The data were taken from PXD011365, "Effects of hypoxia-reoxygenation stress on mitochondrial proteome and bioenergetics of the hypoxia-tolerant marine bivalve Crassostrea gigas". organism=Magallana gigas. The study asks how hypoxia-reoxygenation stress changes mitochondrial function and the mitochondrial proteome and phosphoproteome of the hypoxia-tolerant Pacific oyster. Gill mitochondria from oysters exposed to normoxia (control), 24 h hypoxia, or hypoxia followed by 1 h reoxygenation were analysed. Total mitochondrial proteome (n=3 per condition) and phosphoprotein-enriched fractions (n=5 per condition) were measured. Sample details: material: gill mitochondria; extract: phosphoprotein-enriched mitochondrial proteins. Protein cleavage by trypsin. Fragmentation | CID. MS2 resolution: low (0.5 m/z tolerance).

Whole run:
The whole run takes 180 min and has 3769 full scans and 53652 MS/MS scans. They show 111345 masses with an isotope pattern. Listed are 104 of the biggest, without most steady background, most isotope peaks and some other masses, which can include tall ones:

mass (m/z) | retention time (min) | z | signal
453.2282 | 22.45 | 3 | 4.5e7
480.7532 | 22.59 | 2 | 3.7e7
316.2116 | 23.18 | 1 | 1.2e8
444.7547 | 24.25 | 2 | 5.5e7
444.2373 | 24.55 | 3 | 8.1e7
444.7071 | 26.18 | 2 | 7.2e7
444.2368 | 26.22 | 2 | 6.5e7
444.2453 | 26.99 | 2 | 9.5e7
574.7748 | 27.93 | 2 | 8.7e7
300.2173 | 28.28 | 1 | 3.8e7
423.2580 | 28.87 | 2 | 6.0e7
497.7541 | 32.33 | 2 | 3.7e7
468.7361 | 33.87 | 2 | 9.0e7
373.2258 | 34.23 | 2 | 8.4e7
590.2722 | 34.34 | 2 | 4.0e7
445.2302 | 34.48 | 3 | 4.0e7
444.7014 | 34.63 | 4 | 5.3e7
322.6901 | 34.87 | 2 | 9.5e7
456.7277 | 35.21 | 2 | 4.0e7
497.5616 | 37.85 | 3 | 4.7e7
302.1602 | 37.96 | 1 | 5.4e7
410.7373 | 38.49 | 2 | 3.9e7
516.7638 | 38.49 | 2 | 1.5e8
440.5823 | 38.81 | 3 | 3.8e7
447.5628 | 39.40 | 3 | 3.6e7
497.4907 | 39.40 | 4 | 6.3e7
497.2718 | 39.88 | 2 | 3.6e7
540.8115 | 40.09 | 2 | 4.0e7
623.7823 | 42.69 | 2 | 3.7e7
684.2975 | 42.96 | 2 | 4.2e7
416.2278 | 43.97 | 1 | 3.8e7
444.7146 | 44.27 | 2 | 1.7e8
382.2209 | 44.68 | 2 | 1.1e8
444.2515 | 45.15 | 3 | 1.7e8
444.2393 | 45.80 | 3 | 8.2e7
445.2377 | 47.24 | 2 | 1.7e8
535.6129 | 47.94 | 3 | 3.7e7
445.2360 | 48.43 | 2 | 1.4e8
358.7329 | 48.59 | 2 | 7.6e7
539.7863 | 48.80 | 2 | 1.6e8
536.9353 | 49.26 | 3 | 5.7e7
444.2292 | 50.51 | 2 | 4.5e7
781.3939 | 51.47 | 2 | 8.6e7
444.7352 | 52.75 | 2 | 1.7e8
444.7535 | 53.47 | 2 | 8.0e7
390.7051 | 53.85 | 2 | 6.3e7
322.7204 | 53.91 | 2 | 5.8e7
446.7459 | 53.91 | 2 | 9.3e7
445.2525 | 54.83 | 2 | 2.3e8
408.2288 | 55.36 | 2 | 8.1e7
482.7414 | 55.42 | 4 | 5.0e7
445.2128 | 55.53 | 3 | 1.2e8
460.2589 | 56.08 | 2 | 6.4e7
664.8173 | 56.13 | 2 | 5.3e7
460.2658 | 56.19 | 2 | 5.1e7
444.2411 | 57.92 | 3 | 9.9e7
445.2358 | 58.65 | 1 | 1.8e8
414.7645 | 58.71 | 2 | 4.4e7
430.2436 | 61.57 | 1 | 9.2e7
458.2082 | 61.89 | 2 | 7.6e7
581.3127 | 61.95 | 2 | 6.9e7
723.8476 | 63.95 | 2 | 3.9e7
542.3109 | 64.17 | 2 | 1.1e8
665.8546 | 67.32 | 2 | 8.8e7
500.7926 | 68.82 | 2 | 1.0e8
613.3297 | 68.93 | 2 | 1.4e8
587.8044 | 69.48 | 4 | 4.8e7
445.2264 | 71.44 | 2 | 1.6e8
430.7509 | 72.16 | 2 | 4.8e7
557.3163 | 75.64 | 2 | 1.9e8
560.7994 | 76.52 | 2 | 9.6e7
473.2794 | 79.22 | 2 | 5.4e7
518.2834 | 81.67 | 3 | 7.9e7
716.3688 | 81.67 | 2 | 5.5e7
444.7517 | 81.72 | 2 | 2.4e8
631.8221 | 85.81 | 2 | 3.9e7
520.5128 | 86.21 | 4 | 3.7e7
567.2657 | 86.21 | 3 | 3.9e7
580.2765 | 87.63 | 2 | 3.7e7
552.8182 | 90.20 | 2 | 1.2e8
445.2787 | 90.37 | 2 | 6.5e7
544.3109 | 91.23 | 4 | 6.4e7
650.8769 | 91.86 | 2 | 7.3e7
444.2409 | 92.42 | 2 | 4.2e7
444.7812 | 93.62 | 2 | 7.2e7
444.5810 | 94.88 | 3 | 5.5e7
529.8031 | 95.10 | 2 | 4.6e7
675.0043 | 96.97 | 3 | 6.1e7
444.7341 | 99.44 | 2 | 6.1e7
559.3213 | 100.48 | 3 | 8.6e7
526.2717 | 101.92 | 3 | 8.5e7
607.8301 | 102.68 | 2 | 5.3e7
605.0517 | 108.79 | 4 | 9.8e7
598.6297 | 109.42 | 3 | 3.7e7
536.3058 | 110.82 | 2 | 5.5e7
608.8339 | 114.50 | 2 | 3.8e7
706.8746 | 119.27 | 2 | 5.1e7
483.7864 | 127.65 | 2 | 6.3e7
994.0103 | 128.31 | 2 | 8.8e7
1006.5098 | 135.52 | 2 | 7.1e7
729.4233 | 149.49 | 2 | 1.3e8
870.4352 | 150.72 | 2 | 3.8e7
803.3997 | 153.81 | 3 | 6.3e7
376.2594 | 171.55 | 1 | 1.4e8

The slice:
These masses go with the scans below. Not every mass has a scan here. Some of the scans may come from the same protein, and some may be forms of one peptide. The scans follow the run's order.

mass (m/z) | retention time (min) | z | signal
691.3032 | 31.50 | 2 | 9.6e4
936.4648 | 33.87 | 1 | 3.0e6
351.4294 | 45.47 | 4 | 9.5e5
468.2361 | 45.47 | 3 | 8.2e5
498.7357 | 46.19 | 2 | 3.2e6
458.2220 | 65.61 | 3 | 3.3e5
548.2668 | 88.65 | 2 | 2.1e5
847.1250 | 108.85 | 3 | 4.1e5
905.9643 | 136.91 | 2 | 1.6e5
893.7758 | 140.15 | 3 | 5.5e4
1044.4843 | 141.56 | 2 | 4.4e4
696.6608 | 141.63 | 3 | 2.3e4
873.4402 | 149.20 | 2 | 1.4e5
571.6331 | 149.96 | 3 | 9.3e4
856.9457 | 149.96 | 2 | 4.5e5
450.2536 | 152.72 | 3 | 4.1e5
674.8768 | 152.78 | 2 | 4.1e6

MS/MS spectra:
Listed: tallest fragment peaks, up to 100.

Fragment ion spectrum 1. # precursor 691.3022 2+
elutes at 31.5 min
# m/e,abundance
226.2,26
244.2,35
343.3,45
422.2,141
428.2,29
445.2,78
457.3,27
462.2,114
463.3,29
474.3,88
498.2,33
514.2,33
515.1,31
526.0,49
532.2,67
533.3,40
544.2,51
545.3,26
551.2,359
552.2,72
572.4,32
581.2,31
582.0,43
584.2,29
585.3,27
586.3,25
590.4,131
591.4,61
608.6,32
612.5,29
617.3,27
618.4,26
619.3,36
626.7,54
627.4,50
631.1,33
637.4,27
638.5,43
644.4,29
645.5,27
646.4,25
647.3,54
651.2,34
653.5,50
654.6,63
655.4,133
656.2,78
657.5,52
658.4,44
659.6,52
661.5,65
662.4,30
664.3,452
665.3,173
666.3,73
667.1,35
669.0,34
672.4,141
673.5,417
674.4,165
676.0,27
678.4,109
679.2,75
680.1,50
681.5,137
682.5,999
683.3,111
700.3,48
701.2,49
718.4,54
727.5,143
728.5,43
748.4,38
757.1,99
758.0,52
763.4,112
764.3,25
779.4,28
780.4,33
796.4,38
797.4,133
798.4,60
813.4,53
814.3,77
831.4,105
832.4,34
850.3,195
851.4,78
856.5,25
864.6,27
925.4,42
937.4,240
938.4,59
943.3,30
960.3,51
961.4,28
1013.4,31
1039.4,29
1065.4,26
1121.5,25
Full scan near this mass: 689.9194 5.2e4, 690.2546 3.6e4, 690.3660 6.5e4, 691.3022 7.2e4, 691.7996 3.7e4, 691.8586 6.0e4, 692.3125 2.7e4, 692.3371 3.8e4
Call: SDNQSSVIEC[Carbamidomethyl]SR
P(correct): 99%
Protein: Uncharacterized protein (CGI_10005313, K1PXK0, Magallana gigas)
Explained peaks: [(422.2, "y3"), (428.2, "b4-NH3"), (445.2, "b4"), (514.2, "b5-H2O"), (532.2, "b5"), (551.2, "y4"), (552.2, "y4 M+1"), (590.4, "y10(2+)"), (619.3, "b6"), (664.3, "y5"), (665.3, "y5 M+1"), (682.5, "p-H2O(2+)"), (700.3, "b7-H2O"), (701.2, "b7-NH3"), (718.4, "b7"), (763.4, "y6"), (764.3, "y6 M+1"), (813.4, "b8-H2O"), (814.3, "b8-NH3"), (831.4, "b8"), (850.3, "y7"), (851.4, "y7 M+1"), (937.4, "y8"), (938.4, "y8 M+1"), (960.3, "b9"), (961.4, "b9 M+1"), (1065.4, "y9")]

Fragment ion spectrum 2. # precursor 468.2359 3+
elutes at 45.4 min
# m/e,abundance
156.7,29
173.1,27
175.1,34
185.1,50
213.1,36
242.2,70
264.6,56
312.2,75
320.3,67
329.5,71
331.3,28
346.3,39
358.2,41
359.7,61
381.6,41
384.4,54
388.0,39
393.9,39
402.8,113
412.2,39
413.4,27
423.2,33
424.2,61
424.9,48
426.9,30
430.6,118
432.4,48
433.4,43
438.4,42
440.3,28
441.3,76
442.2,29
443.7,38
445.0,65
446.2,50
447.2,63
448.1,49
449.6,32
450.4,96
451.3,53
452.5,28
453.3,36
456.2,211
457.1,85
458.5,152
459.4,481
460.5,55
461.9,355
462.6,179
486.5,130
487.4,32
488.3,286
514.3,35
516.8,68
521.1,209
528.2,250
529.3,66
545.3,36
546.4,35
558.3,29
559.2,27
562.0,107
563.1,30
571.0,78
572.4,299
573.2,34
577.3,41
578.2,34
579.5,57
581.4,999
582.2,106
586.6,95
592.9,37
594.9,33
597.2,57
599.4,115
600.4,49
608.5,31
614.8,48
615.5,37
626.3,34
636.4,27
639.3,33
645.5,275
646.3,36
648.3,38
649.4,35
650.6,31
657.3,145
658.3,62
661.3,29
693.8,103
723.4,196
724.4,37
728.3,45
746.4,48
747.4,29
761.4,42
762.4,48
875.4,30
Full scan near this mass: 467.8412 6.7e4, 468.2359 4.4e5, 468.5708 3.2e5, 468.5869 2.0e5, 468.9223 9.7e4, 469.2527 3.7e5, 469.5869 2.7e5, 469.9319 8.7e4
Call: LKEDIFESEHR
P(correct): 99%
Protein: Neuronal acetylcholine receptor subunit alpha-10 (CGI_10022176, K1QT83, Magallana gigas)
Explained peaks: [(175.1, "y1"), (242.2, "b2"), (312.2, "y2"), (402.8, "y6(2+)"), (430.6, "y10(3+)"), (441.3, "y3"), (442.2, "y3 M+1"), (450.4, "y7-H2O(2+)"), (459.4, "y7(2+)"), (461.9, "p-H2O(3+)"), (528.2, "y4"), (529.3, "y4 M+1"), (572.4, "y9-H2O(2+)"), (581.4, "y9(2+)"), (599.4, "b5"), (600.4, "b5 M+1"), (645.5, "y10(2+)"), (657.3, "y5"), (658.3, "y5 M+1"), (746.4, "b6"), (747.4, "b6 M+1"), (875.4, "b7")]

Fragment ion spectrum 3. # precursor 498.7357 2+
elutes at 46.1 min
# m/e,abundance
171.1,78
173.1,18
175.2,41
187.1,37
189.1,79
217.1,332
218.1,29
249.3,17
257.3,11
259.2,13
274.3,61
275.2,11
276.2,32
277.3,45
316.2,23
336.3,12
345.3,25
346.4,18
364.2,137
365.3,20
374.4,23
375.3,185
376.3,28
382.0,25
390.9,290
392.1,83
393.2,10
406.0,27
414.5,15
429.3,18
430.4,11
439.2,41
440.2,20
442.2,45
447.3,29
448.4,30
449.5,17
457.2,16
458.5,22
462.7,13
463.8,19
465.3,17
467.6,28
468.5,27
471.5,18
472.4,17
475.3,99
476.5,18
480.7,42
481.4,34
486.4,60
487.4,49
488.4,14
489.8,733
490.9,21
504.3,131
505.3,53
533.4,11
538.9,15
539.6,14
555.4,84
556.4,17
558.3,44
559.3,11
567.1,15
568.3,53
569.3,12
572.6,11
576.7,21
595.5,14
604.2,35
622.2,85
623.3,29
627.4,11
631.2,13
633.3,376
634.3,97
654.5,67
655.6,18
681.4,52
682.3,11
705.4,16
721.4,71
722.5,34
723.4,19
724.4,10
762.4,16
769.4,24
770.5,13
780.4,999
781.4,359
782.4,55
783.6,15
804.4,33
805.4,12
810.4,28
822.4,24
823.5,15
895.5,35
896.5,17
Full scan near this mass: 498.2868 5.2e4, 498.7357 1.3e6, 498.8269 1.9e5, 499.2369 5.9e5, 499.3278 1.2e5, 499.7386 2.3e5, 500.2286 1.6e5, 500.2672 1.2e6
Call: DAELEYTR
P(correct): 98%
Protein: CUB domain-containing protein (A0A8W8KWN0, Magallana gigas)
Explained peaks: [(175.2, "y1"), (187.1, "b2"), (276.2, "y2"), (316.2, "b3"), (439.2, "y3"), (489.8, "p-H2O(2+)"), (558.3, "b5"), (559.3, "b5 M+1"), (568.3, "y4"), (569.3, "y4 M+1"), (681.4, "y5"), (682.3, "y5 M+1"), (721.4, "b6"), (722.5, "b6 M+1"), (804.4, "b7-H2O"), (805.4, "b7-H2O M+1"), (810.4, "y6"), (822.4, "b7"), (823.5, "b7 M+1")]

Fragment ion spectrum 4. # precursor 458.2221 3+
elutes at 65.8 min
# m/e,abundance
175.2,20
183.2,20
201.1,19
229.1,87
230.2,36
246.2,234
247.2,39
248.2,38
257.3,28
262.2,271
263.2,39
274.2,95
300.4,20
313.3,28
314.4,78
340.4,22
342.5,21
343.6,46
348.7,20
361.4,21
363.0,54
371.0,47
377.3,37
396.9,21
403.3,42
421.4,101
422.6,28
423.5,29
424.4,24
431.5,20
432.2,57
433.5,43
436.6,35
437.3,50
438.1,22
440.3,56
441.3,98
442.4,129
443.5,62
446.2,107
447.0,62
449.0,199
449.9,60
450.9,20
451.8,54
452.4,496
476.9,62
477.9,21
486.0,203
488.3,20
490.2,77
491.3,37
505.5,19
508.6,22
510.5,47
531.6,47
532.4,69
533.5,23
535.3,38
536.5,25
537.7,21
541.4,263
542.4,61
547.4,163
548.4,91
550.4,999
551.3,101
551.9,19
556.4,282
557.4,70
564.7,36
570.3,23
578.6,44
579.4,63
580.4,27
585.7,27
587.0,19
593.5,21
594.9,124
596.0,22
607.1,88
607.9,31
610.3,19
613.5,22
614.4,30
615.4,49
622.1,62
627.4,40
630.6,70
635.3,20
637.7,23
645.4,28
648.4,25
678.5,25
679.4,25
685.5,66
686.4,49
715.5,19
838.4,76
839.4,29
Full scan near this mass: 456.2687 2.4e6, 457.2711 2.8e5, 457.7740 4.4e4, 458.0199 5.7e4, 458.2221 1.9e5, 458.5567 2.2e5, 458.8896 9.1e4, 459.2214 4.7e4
Call: C[Carbamidomethyl]LEETLHIDSR
P(correct): 99%
Protein: Excitatory amino acid transporter 2 (CGI_10012016, K1PHK7, Magallana gigas)
Explained peaks: [(246.2, "a2"), (262.2, "y2"), (274.2, "b2"), (377.3, "y3"), (403.3, "b3"), (421.4, "y7(2+)"), (442.4, "b7(2+)"), (452.4, "p-H2O(3+)"), (486.0, "y8(2+)"), (532.4, "b4"), (533.5, "b4 M+1"), (541.4, "y9-H2O(2+)"), (547.4, "b9-H2O(2+)"), (550.4, "y9(2+)"), (556.4, "b9(2+)"), (607.1, "y10(2+)"), (627.4, "y5")]

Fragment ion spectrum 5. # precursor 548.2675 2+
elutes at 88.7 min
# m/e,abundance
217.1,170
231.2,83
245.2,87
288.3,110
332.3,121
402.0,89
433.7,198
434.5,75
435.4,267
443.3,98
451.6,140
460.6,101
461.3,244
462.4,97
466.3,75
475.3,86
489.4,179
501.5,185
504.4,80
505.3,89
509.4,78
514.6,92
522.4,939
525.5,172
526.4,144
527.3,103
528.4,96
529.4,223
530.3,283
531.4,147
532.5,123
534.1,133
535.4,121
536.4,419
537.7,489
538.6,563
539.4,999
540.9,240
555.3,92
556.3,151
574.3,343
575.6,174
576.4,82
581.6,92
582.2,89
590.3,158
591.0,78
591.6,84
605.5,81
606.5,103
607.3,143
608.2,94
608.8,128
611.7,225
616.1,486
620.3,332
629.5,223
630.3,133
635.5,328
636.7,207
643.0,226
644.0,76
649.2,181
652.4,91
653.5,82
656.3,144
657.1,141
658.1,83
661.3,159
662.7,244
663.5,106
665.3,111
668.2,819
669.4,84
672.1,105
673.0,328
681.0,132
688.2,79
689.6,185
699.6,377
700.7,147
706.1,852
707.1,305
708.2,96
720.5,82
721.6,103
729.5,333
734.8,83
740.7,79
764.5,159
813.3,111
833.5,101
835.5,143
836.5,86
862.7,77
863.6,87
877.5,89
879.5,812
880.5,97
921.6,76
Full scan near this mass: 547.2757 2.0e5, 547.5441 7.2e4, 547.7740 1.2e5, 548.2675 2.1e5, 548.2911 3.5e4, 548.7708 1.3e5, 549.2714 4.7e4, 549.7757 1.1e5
Call: SEDEISFLR
P(correct): 99%
Protein: Eukaryotic translation initiation factor 3 subunit L (A0A8W8MI63, Magallana gigas)
Explained peaks: [(217.1, "b2"), (288.3, "y2"), (332.3, "b3"), (435.4, "y3"), (461.3, "b4"), (462.4, "b4 M+1"), (522.4, "y4"), (539.4, "p-H2O(2+)"), (556.3, "b5-H2O"), (574.3, "b5"), (635.5, "y5"), (661.3, "b6"), (764.5, "y6"), (879.5, "y7"), (880.5, "y7 M+1"), (921.6, "b8")]

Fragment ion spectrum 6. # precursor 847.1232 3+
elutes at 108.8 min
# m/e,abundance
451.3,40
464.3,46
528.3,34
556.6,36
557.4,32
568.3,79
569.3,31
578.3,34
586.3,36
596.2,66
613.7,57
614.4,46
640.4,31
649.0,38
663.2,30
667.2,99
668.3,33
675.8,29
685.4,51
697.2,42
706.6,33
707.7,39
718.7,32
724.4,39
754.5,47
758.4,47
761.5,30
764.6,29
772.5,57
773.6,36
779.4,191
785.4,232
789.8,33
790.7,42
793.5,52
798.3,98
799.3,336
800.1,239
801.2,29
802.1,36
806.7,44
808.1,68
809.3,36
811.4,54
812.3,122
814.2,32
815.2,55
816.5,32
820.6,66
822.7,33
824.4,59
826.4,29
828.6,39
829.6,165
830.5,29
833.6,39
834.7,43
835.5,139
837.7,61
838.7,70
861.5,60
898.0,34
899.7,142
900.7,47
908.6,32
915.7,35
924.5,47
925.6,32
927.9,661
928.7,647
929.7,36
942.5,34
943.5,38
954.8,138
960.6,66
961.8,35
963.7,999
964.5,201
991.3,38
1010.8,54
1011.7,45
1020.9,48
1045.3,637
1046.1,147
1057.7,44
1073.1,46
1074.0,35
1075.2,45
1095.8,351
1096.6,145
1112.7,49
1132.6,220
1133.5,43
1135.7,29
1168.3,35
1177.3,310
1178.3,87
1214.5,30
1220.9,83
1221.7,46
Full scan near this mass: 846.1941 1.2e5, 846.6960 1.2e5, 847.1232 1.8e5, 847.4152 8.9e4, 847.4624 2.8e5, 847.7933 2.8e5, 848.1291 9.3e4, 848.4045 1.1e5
Call: VSYTYAGLSGESVLGKPEVVSVIGK
P(correct): 99%
Protein: Transmembrane protein 43 (A0A8W8LNY9, Magallana gigas)
Explained peaks: [(451.3, "b4"), (667.2, "b6-H2O"), (668.3, "b6-H2O M+1"), (685.4, "b6"), (785.4, "y23(3+)"), (798.3, "b16-H2O(2+) or b16-NH3(2+)"), (799.3, "y16(2+)"), (899.7, "y18(2+)"), (927.9, "y19(2+)"), (942.5, "b9"), (954.8, "y20-H2O(2+)"), (963.7, "y20(2+)"), (1045.3, "y21(2+)"), (1095.8, "y22(2+)"), (1112.7, "y11"), (1177.3, "y23(2+)"), (1220.9, "y24(2+)")]

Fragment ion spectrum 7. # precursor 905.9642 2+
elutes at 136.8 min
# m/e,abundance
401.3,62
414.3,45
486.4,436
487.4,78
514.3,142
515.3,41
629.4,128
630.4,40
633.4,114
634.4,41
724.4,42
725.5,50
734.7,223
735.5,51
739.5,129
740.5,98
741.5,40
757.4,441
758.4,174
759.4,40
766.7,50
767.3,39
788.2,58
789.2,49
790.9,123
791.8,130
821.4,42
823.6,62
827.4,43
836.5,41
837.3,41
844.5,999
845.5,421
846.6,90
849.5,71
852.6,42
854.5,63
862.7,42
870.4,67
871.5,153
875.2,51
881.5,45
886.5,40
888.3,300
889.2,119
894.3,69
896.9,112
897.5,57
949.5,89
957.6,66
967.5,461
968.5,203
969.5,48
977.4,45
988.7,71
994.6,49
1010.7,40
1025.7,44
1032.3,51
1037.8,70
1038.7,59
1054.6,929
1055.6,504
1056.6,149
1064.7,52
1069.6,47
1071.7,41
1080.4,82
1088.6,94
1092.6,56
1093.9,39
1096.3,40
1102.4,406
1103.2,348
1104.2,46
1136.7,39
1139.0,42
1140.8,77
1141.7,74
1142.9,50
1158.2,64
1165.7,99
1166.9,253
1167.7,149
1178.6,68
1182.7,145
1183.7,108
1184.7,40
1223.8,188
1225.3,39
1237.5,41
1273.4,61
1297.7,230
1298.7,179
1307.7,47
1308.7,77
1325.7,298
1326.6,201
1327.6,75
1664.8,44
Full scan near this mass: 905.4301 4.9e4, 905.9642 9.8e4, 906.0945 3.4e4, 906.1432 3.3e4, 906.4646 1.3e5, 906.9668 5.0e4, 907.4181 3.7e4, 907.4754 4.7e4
Call: DDIGLDQPLPNFPELK
P(correct): 99%
Protein: Mitochondrial-processing peptidase subunit alpha (CGI_10011428, K1PQM1, Magallana gigas)
Explained peaks: [(401.3, "b4"), (486.4, "y4"), (487.4, "y4 M+1"), (514.3, "b5"), (515.3, "b5 M+1"), (629.4, "b6"), (630.4, "b6 M+1"), (633.4, "y5"), (634.4, "y5 M+1"), (734.7, "y13(2+)"), (739.5, "b7-H2O"), (757.4, "b7"), (758.4, "b7 M+1"), (790.9, "y14(2+)"), (827.4, "y7-NH3"), (836.5, "b8-H2O"), (844.5, "y7"), (845.5, "y7 M+1"), (854.5, "b8"), (896.9, "p-H2O(2+)"), (949.5, "b9-H2O"), (957.6, "y8"), (967.5, "b9"), (968.5, "b9 M+1"), (1054.6, "y9"), (1055.6, "y9 M+1"), (1165.7, "y10-NH3"), (1178.6, "b11"), (1182.7, "y10"), (1183.7, "y10 M+1"), (1297.7, "y11"), (1298.7, "y11 M+1"), (1307.7, "b12-H2O"), (1308.7, "b12-NH3"), (1325.7, "b12"), (1326.6, "b12 M+1"), (1664.8, "b15")]

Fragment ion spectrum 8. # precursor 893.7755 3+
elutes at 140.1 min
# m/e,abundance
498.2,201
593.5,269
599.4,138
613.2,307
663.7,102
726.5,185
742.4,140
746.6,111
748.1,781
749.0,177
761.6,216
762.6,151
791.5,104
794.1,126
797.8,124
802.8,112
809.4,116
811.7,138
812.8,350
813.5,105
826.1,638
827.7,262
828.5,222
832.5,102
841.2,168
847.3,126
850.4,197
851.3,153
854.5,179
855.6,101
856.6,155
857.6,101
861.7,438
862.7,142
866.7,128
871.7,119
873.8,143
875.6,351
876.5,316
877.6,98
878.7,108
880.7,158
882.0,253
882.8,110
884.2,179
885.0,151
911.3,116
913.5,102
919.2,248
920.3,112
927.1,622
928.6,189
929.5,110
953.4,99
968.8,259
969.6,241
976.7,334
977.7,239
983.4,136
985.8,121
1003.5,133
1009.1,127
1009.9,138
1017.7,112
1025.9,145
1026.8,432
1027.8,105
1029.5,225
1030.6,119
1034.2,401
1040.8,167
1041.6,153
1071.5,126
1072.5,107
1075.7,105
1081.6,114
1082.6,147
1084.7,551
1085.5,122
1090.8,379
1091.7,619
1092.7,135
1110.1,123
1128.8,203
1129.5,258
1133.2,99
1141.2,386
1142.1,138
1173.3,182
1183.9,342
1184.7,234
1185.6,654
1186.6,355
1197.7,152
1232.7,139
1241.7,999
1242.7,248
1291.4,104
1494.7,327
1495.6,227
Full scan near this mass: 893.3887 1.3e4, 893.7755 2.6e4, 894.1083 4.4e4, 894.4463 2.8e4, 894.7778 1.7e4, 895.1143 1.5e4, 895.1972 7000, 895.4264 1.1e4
Call: GLDILSEVAMRPVISDEQIDYC[Carbamidomethyl]R
P(correct): 99%
Protein: Mitochondrial-processing peptidase subunit alpha (CGI_10011428, K1PQM1, Magallana gigas)
Explained peaks: [(498.2, "y3"), (593.5, "b11(2+) or y9(2+)"), (599.4, "b6"), (613.2, "y4"), (726.5, "y5"), (748.1, "y12(2+) or b14(2+)"), (791.5, "b15(2+)"), (809.4, "b8-H2O"), (826.1, "y13(2+)"), (854.5, "y6"), (855.6, "y6 M+1"), (913.5, "b17(2+)"), (927.1, "y15(2+)"), (976.7, "y16(2+)"), (983.4, "y7"), (1029.5, "b10"), (1030.6, "b10 M+1"), (1034.2, "b19(2+)"), (1084.7, "y18(2+)"), (1091.7, "b20(2+)"), (1141.2, "y19(2+)"), (1173.3, "b21(2+)"), (1185.6, "y9 or b11"), (1197.7, "y20(2+)"), (1494.7, "y12"), (1495.6, "y12 M+1")]

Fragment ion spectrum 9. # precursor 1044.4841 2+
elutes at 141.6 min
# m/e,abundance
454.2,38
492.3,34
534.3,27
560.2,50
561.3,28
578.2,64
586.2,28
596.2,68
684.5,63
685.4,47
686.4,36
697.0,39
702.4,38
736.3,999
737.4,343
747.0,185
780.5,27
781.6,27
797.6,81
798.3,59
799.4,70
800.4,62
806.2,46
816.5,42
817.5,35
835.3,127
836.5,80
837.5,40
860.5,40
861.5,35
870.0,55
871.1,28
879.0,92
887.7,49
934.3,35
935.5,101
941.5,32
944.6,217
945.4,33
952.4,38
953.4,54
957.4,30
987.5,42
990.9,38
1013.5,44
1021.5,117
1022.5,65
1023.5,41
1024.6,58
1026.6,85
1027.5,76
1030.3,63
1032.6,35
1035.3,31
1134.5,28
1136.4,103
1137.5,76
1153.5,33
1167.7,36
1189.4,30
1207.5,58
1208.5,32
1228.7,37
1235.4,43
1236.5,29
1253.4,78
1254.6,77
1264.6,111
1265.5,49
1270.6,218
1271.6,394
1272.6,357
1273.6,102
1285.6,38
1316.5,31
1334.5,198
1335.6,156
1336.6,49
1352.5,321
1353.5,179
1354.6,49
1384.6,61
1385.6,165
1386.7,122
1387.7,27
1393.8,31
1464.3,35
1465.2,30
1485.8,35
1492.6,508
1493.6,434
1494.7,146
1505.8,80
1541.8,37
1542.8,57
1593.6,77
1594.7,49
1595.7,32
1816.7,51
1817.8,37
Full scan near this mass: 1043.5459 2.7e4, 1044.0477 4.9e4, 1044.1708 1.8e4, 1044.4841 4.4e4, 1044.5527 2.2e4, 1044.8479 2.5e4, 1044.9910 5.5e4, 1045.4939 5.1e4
Call: TVMYTPMGADWVPFGYPR
P(correct): 99%
Protein: Mitochondrial chaperone BCS1 (A0A8W8I8N0, Magallana gigas)
Explained peaks: [(492.3, "y4"), (578.2, "b5-H2O"), (596.2, "b5"), (736.3, "y6"), (737.4, "y6 M+1"), (747.0, "y13(2+)"), (797.6, "y14(2+)"), (835.3, "y7"), (879.0, "y15(2+)"), (934.3, "b9-H2O"), (935.5, "y16-H2O(2+)"), (944.6, "y16(2+)"), (952.4, "b9"), (1021.5, "y8"), (1022.5, "y8 M+1"), (1136.4, "y9"), (1137.5, "y9 M+1"), (1189.4, "y10-H2O"), (1207.5, "y10"), (1208.5, "y10 M+1"), (1235.4, "b11-H2O"), (1236.5, "b11-H2O M+1"), (1253.4, "b11"), (1254.6, "b11 M+1"), (1264.6, "y11"), (1265.5, "y11 M+1"), (1334.5, "b12-H2O"), (1335.6, "b12-H2O M+1"), (1352.5, "b12"), (1353.5, "b12 M+1"), (1492.6, "y13"), (1493.6, "y13 M+1"), (1816.7, "b16"), (1817.8, "b16 M+1")]

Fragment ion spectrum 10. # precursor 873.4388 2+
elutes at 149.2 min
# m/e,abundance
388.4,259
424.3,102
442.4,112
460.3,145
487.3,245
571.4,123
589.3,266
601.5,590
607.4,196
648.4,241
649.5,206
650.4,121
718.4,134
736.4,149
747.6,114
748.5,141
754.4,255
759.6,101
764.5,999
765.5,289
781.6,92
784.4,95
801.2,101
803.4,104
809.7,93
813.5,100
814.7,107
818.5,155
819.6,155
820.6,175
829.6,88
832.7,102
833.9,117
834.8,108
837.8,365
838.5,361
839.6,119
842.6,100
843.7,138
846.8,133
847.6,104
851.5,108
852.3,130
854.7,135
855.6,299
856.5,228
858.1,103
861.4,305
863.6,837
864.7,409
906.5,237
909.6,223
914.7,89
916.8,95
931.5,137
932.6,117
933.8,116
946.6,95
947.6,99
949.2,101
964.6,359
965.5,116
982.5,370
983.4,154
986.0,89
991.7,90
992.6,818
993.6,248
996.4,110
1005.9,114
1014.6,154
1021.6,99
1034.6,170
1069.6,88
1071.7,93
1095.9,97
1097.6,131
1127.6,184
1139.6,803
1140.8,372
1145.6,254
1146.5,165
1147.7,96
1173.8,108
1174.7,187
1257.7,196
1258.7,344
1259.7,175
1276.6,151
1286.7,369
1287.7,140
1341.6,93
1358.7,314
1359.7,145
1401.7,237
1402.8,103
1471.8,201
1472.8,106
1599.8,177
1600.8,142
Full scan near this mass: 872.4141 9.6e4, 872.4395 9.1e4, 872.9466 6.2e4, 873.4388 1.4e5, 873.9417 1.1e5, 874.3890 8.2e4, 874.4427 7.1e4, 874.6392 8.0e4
Call: SGSLDFFEVYNVLQK
P(correct): 99%
Protein: Sulfhydryl light chain (CGI_10017017, K1QQK6, Magallana gigas)
Explained peaks: [(388.4, "y3"), (460.3, "b5"), (487.3, "y4"), (589.3, "b6-H2O"), (601.5, "y5"), (607.4, "b6"), (736.4, "b7-H2O"), (754.4, "b7"), (764.5, "y6"), (765.5, "y6 M+1"), (863.6, "y7"), (964.6, "b9-H2O"), (965.5, "b9-H2O M+1"), (982.5, "b9"), (983.4, "b9 M+1"), (992.6, "y8"), (993.6, "y8 M+1"), (1127.6, "b10-H2O"), (1139.6, "y9"), (1140.8, "y9 M+1"), (1145.6, "b10"), (1146.5, "b10 M+1"), (1286.7, "y10"), (1287.7, "y10 M+1"), (1358.7, "b12"), (1359.7, "b12 M+1"), (1401.7, "y11"), (1402.8, "y11 M+1"), (1471.8, "b13"), (1472.8, "b13 M+1"), (1599.8, "b14"), (1600.8, "b14 M+1")]

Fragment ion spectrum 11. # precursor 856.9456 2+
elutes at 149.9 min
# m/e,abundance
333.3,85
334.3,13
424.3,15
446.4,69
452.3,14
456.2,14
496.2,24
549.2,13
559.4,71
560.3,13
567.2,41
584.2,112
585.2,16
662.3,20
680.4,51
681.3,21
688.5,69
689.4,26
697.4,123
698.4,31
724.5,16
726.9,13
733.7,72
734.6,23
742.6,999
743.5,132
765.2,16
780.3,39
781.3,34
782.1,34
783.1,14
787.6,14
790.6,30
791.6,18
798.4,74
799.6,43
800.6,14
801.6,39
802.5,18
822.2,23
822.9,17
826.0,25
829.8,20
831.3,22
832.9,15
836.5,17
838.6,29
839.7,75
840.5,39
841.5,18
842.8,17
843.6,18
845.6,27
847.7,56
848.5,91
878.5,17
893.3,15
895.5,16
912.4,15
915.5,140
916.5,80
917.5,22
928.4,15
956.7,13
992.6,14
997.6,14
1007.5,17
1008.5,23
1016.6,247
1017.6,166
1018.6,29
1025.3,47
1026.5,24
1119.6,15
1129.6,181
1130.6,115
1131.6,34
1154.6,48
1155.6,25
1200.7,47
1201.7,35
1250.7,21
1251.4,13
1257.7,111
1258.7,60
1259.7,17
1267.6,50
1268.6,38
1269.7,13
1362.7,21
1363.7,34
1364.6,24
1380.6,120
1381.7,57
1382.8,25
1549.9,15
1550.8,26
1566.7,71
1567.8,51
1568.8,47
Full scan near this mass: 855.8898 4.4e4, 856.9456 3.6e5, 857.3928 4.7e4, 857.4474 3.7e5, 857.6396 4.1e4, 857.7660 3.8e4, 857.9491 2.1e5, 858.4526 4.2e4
Call: DNPEGALTNIELLWK
P(correct): 99%
Protein: Mitochondrial chaperone BCS1 (A0A8W8I8N0, Magallana gigas)
Explained peaks: [(333.3, "y2"), (446.4, "y3"), (496.2, "b5-NH3"), (559.4, "y4"), (560.3, "y4 M+1"), (567.2, "b6-NH3"), (584.2, "b6"), (585.2, "b6 M+1"), (680.4, "b7-NH3"), (681.3, "b7-NH3 M+1"), (688.5, "y5"), (689.4, "y5 M+1"), (697.4, "b7"), (698.4, "b7 M+1"), (742.6, "y13(2+)"), (780.3, "b8-H2O"), (798.4, "b8"), (801.6, "y6"), (802.5, "y6 M+1"), (912.4, "b9"), (915.5, "y7"), (916.5, "y7 M+1"), (1008.5, "b10-NH3"), (1016.6, "y8"), (1017.6, "y8 M+1"), (1129.6, "y9"), (1130.6, "y9 M+1"), (1154.6, "b11"), (1155.6, "b11 M+1"), (1200.7, "y10"), (1201.7, "y10 M+1"), (1250.7, "b12-NH3"), (1257.7, "y11"), (1258.7, "y11 M+1"), (1267.6, "b12"), (1268.6, "b12 M+1"), (1362.7, "b13-H2O"), (1363.7, "b13-NH3"), (1364.6, "b13-NH3 M+1"), (1380.6, "b13"), (1381.7, "b13 M+1"), (1566.7, "b14"), (1567.8, "b14 M+1")]

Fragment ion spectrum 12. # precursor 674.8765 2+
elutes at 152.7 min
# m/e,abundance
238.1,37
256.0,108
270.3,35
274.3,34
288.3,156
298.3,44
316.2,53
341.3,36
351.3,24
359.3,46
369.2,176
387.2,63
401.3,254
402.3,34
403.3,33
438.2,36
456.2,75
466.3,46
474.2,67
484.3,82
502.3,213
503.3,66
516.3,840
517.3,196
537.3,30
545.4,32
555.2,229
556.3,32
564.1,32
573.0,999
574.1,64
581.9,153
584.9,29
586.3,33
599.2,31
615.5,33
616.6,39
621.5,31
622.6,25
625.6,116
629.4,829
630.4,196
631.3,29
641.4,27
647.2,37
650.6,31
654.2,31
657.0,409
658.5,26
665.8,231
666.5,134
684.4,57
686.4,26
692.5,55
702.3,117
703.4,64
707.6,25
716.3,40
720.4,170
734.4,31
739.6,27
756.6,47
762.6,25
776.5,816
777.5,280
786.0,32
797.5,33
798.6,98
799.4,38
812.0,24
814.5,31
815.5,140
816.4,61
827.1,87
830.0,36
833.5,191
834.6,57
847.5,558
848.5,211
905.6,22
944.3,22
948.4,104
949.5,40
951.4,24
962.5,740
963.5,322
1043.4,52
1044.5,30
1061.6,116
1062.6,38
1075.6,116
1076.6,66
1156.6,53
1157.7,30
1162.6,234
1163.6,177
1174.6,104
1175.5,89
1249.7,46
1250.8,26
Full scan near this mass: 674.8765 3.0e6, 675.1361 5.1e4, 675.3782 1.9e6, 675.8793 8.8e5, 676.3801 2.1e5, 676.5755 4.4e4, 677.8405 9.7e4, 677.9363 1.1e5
Call: VSSLDAFLDLIR
P(correct): 99%
Protein: Excitatory amino acid transporter 2 (CGI_10012016, K1PHK7, Magallana gigas)
Explained peaks: [(256.0, "b3-H2O"), (274.3, "b3"), (288.3, "y2"), (359.3, "a4"), (369.2, "b4-H2O"), (387.2, "b4"), (401.3, "y3"), (402.3, "y3 M+1"), (474.2, "a5"), (484.3, "b5-H2O"), (502.3, "b5"), (503.3, "b5 M+1"), (516.3, "y4"), (517.3, "y4 M+1"), (555.2, "b6-H2O"), (556.3, "b6-H2O M+1"), (581.9, "y10(2+)"), (625.6, "y11(2+)"), (629.4, "y5"), (630.4, "y5 M+1"), (665.8, "p-H2O(2+)"), (702.3, "b7-H2O"), (703.4, "b7-H2O M+1"), (720.4, "b7"), (776.5, "y6"), (777.5, "y6 M+1"), (815.5, "b8-H2O"), (816.4, "b8-H2O M+1"), (833.5, "b8"), (834.6, "b8 M+1"), (847.5, "y7"), (848.5, "y7 M+1"), (948.4, "b9"), (949.5, "b9 M+1"), (962.5, "y8"), (963.5, "y8 M+1"), (1061.6, "b10"), (1062.6, "b10 M+1"), (1075.6, "y9"), (1076.6, "y9 M+1"), (1156.6, "b11-H2O"), (1157.7, "b11-H2O M+1"), (1162.6, "y10"), (1163.6, "y10 M+1"), (1174.6, "b11"), (1175.5, "b11 M+1"), (1249.7, "y11"), (1250.8, "y11 M+1")]

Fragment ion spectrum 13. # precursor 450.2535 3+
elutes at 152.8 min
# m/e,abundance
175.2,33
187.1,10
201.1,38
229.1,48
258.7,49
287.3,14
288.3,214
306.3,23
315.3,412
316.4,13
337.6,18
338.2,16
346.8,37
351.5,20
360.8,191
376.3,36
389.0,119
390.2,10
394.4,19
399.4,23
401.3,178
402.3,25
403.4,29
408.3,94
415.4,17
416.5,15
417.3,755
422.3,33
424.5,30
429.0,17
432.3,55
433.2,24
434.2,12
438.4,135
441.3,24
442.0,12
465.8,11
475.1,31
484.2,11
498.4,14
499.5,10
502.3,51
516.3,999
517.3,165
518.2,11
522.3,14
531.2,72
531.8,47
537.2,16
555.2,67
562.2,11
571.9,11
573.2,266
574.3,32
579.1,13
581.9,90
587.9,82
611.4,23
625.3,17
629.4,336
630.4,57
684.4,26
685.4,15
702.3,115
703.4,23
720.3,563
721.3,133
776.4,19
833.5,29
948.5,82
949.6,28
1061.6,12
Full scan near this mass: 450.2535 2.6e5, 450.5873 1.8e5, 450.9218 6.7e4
The same neutral mass as scan 12, at another charge and at about the same time. Shared peaks include scan 12's b9, b10, y2, y3, y4, y5, y6 and y10(2+).
Call: VSSLDAFLDLIR
P(correct): 99%
Protein: Excitatory amino acid transporter 2 (CGI_10012016, K1PHK7, Magallana gigas)
Explained peaks: [(175.2, "y1"), (201.1, "y3(2+)"), (258.7, "y4(2+)"), (288.3, "y2"), (315.3, "y5(2+)"), (360.8, "b7(2+)"), (389.0, "y6(2+)"), (401.3, "y3"), (402.3, "y3 M+1"), (408.3, "b8-H2O(2+)"), (417.3, "b8(2+)"), (424.5, "y7(2+)"), (502.3, "b5"), (516.3, "y4"), (517.3, "y4 M+1"), (555.2, "b6-H2O"), (573.2, "b6"), (574.3, "b6 M+1"), (581.9, "y10(2+)"), (587.9, "b11(2+)"), (611.4, "y5-H2O"), (629.4, "y5"), (630.4, "y5 M+1"), (702.3, "b7-H2O"), (703.4, "b7-H2O M+1"), (720.3, "b7"), (721.3, "b7 M+1"), (776.4, "y6"), (833.5, "b8"), (948.5, "b9"), (949.6, "b9 M+1"), (1061.6, "b10")]

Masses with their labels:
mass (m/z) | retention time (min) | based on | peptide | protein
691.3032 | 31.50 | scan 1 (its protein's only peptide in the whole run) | SDNQSSVIEC[Carbamidomethyl]SR | Uncharacterized protein (K1PXK0) (rests on one peptide)
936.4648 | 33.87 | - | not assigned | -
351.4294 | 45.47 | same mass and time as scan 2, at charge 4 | LKEDIFESEHR | Neuronal acetylcholine receptor subunit alpha-10 (K1QT83)
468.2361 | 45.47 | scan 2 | LKEDIFESEHR | Neuronal acetylcholine receptor subunit alpha-10 (K1QT83)
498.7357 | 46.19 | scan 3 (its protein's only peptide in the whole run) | DAELEYTR | CUB domain-containing protein (A0A8W8KWN0) (rests on one peptide)
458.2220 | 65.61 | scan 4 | C[Carbamidomethyl]LEETLHIDSR | Excitatory amino acid transporter 2 (K1PHK7)
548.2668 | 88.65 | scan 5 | SEDEISFLR | Eukaryotic translation initiation factor 3 subunit L (A0A8W8MI63)
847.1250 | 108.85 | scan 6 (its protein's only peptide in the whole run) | VSYTYAGLSGESVLGKPEVVSVIGK | Transmembrane protein 43 (A0A8W8LNY9) (rests on one peptide)
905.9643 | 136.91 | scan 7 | DDIGLDQPLPNFPELK | Mitochondrial-processing peptidase subunit alpha (K1PQM1)
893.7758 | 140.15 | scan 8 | GLDILSEVAMRPVISDEQIDYC[Carbamidomethyl]R | Mitochondrial-processing peptidase subunit alpha (K1PQM1)
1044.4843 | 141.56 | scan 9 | TVMYTPMGADWVPFGYPR | Mitochondrial chaperone BCS1 (A0A8W8I8N0)
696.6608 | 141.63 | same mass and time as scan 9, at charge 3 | TVMYTPMGADWVPFGYPR | Mitochondrial chaperone BCS1 (A0A8W8I8N0)
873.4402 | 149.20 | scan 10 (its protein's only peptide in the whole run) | SGSLDFFEVYNVLQK | Sulfhydryl light chain (K1QQK6) (rests on one peptide)
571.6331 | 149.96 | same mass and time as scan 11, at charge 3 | DNPEGALTNIELLWK | Mitochondrial chaperone BCS1 (A0A8W8I8N0)
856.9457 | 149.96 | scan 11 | DNPEGALTNIELLWK | Mitochondrial chaperone BCS1 (A0A8W8I8N0)
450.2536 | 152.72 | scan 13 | VSSLDAFLDLIR | Excitatory amino acid transporter 2 (K1PHK7)
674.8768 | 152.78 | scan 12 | VSSLDAFLDLIR | Excitatory amino acid transporter 2 (K1PHK7)

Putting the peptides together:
- Scans 4, 12 and 13: 2 peptides of Excitatory amino acid transporter 2 (CGI_10012016, K1PHK7, Magallana gigas). These scans cover residues 176-187 and 415-425 of its 795 residues.
- Scans 7 and 8: 2 peptides of Mitochondrial-processing peptidase subunit alpha (CGI_10011428, K1PQM1, Magallana gigas). These scans cover residues 34-49 and 156-178 of its 525 residues.
- Scans 9 and 11: 2 peptides of Mitochondrial chaperone BCS1 (A0A8W8I8N0, Magallana gigas). These scans cover residues 166-183 and 405-419 of its 421 residues.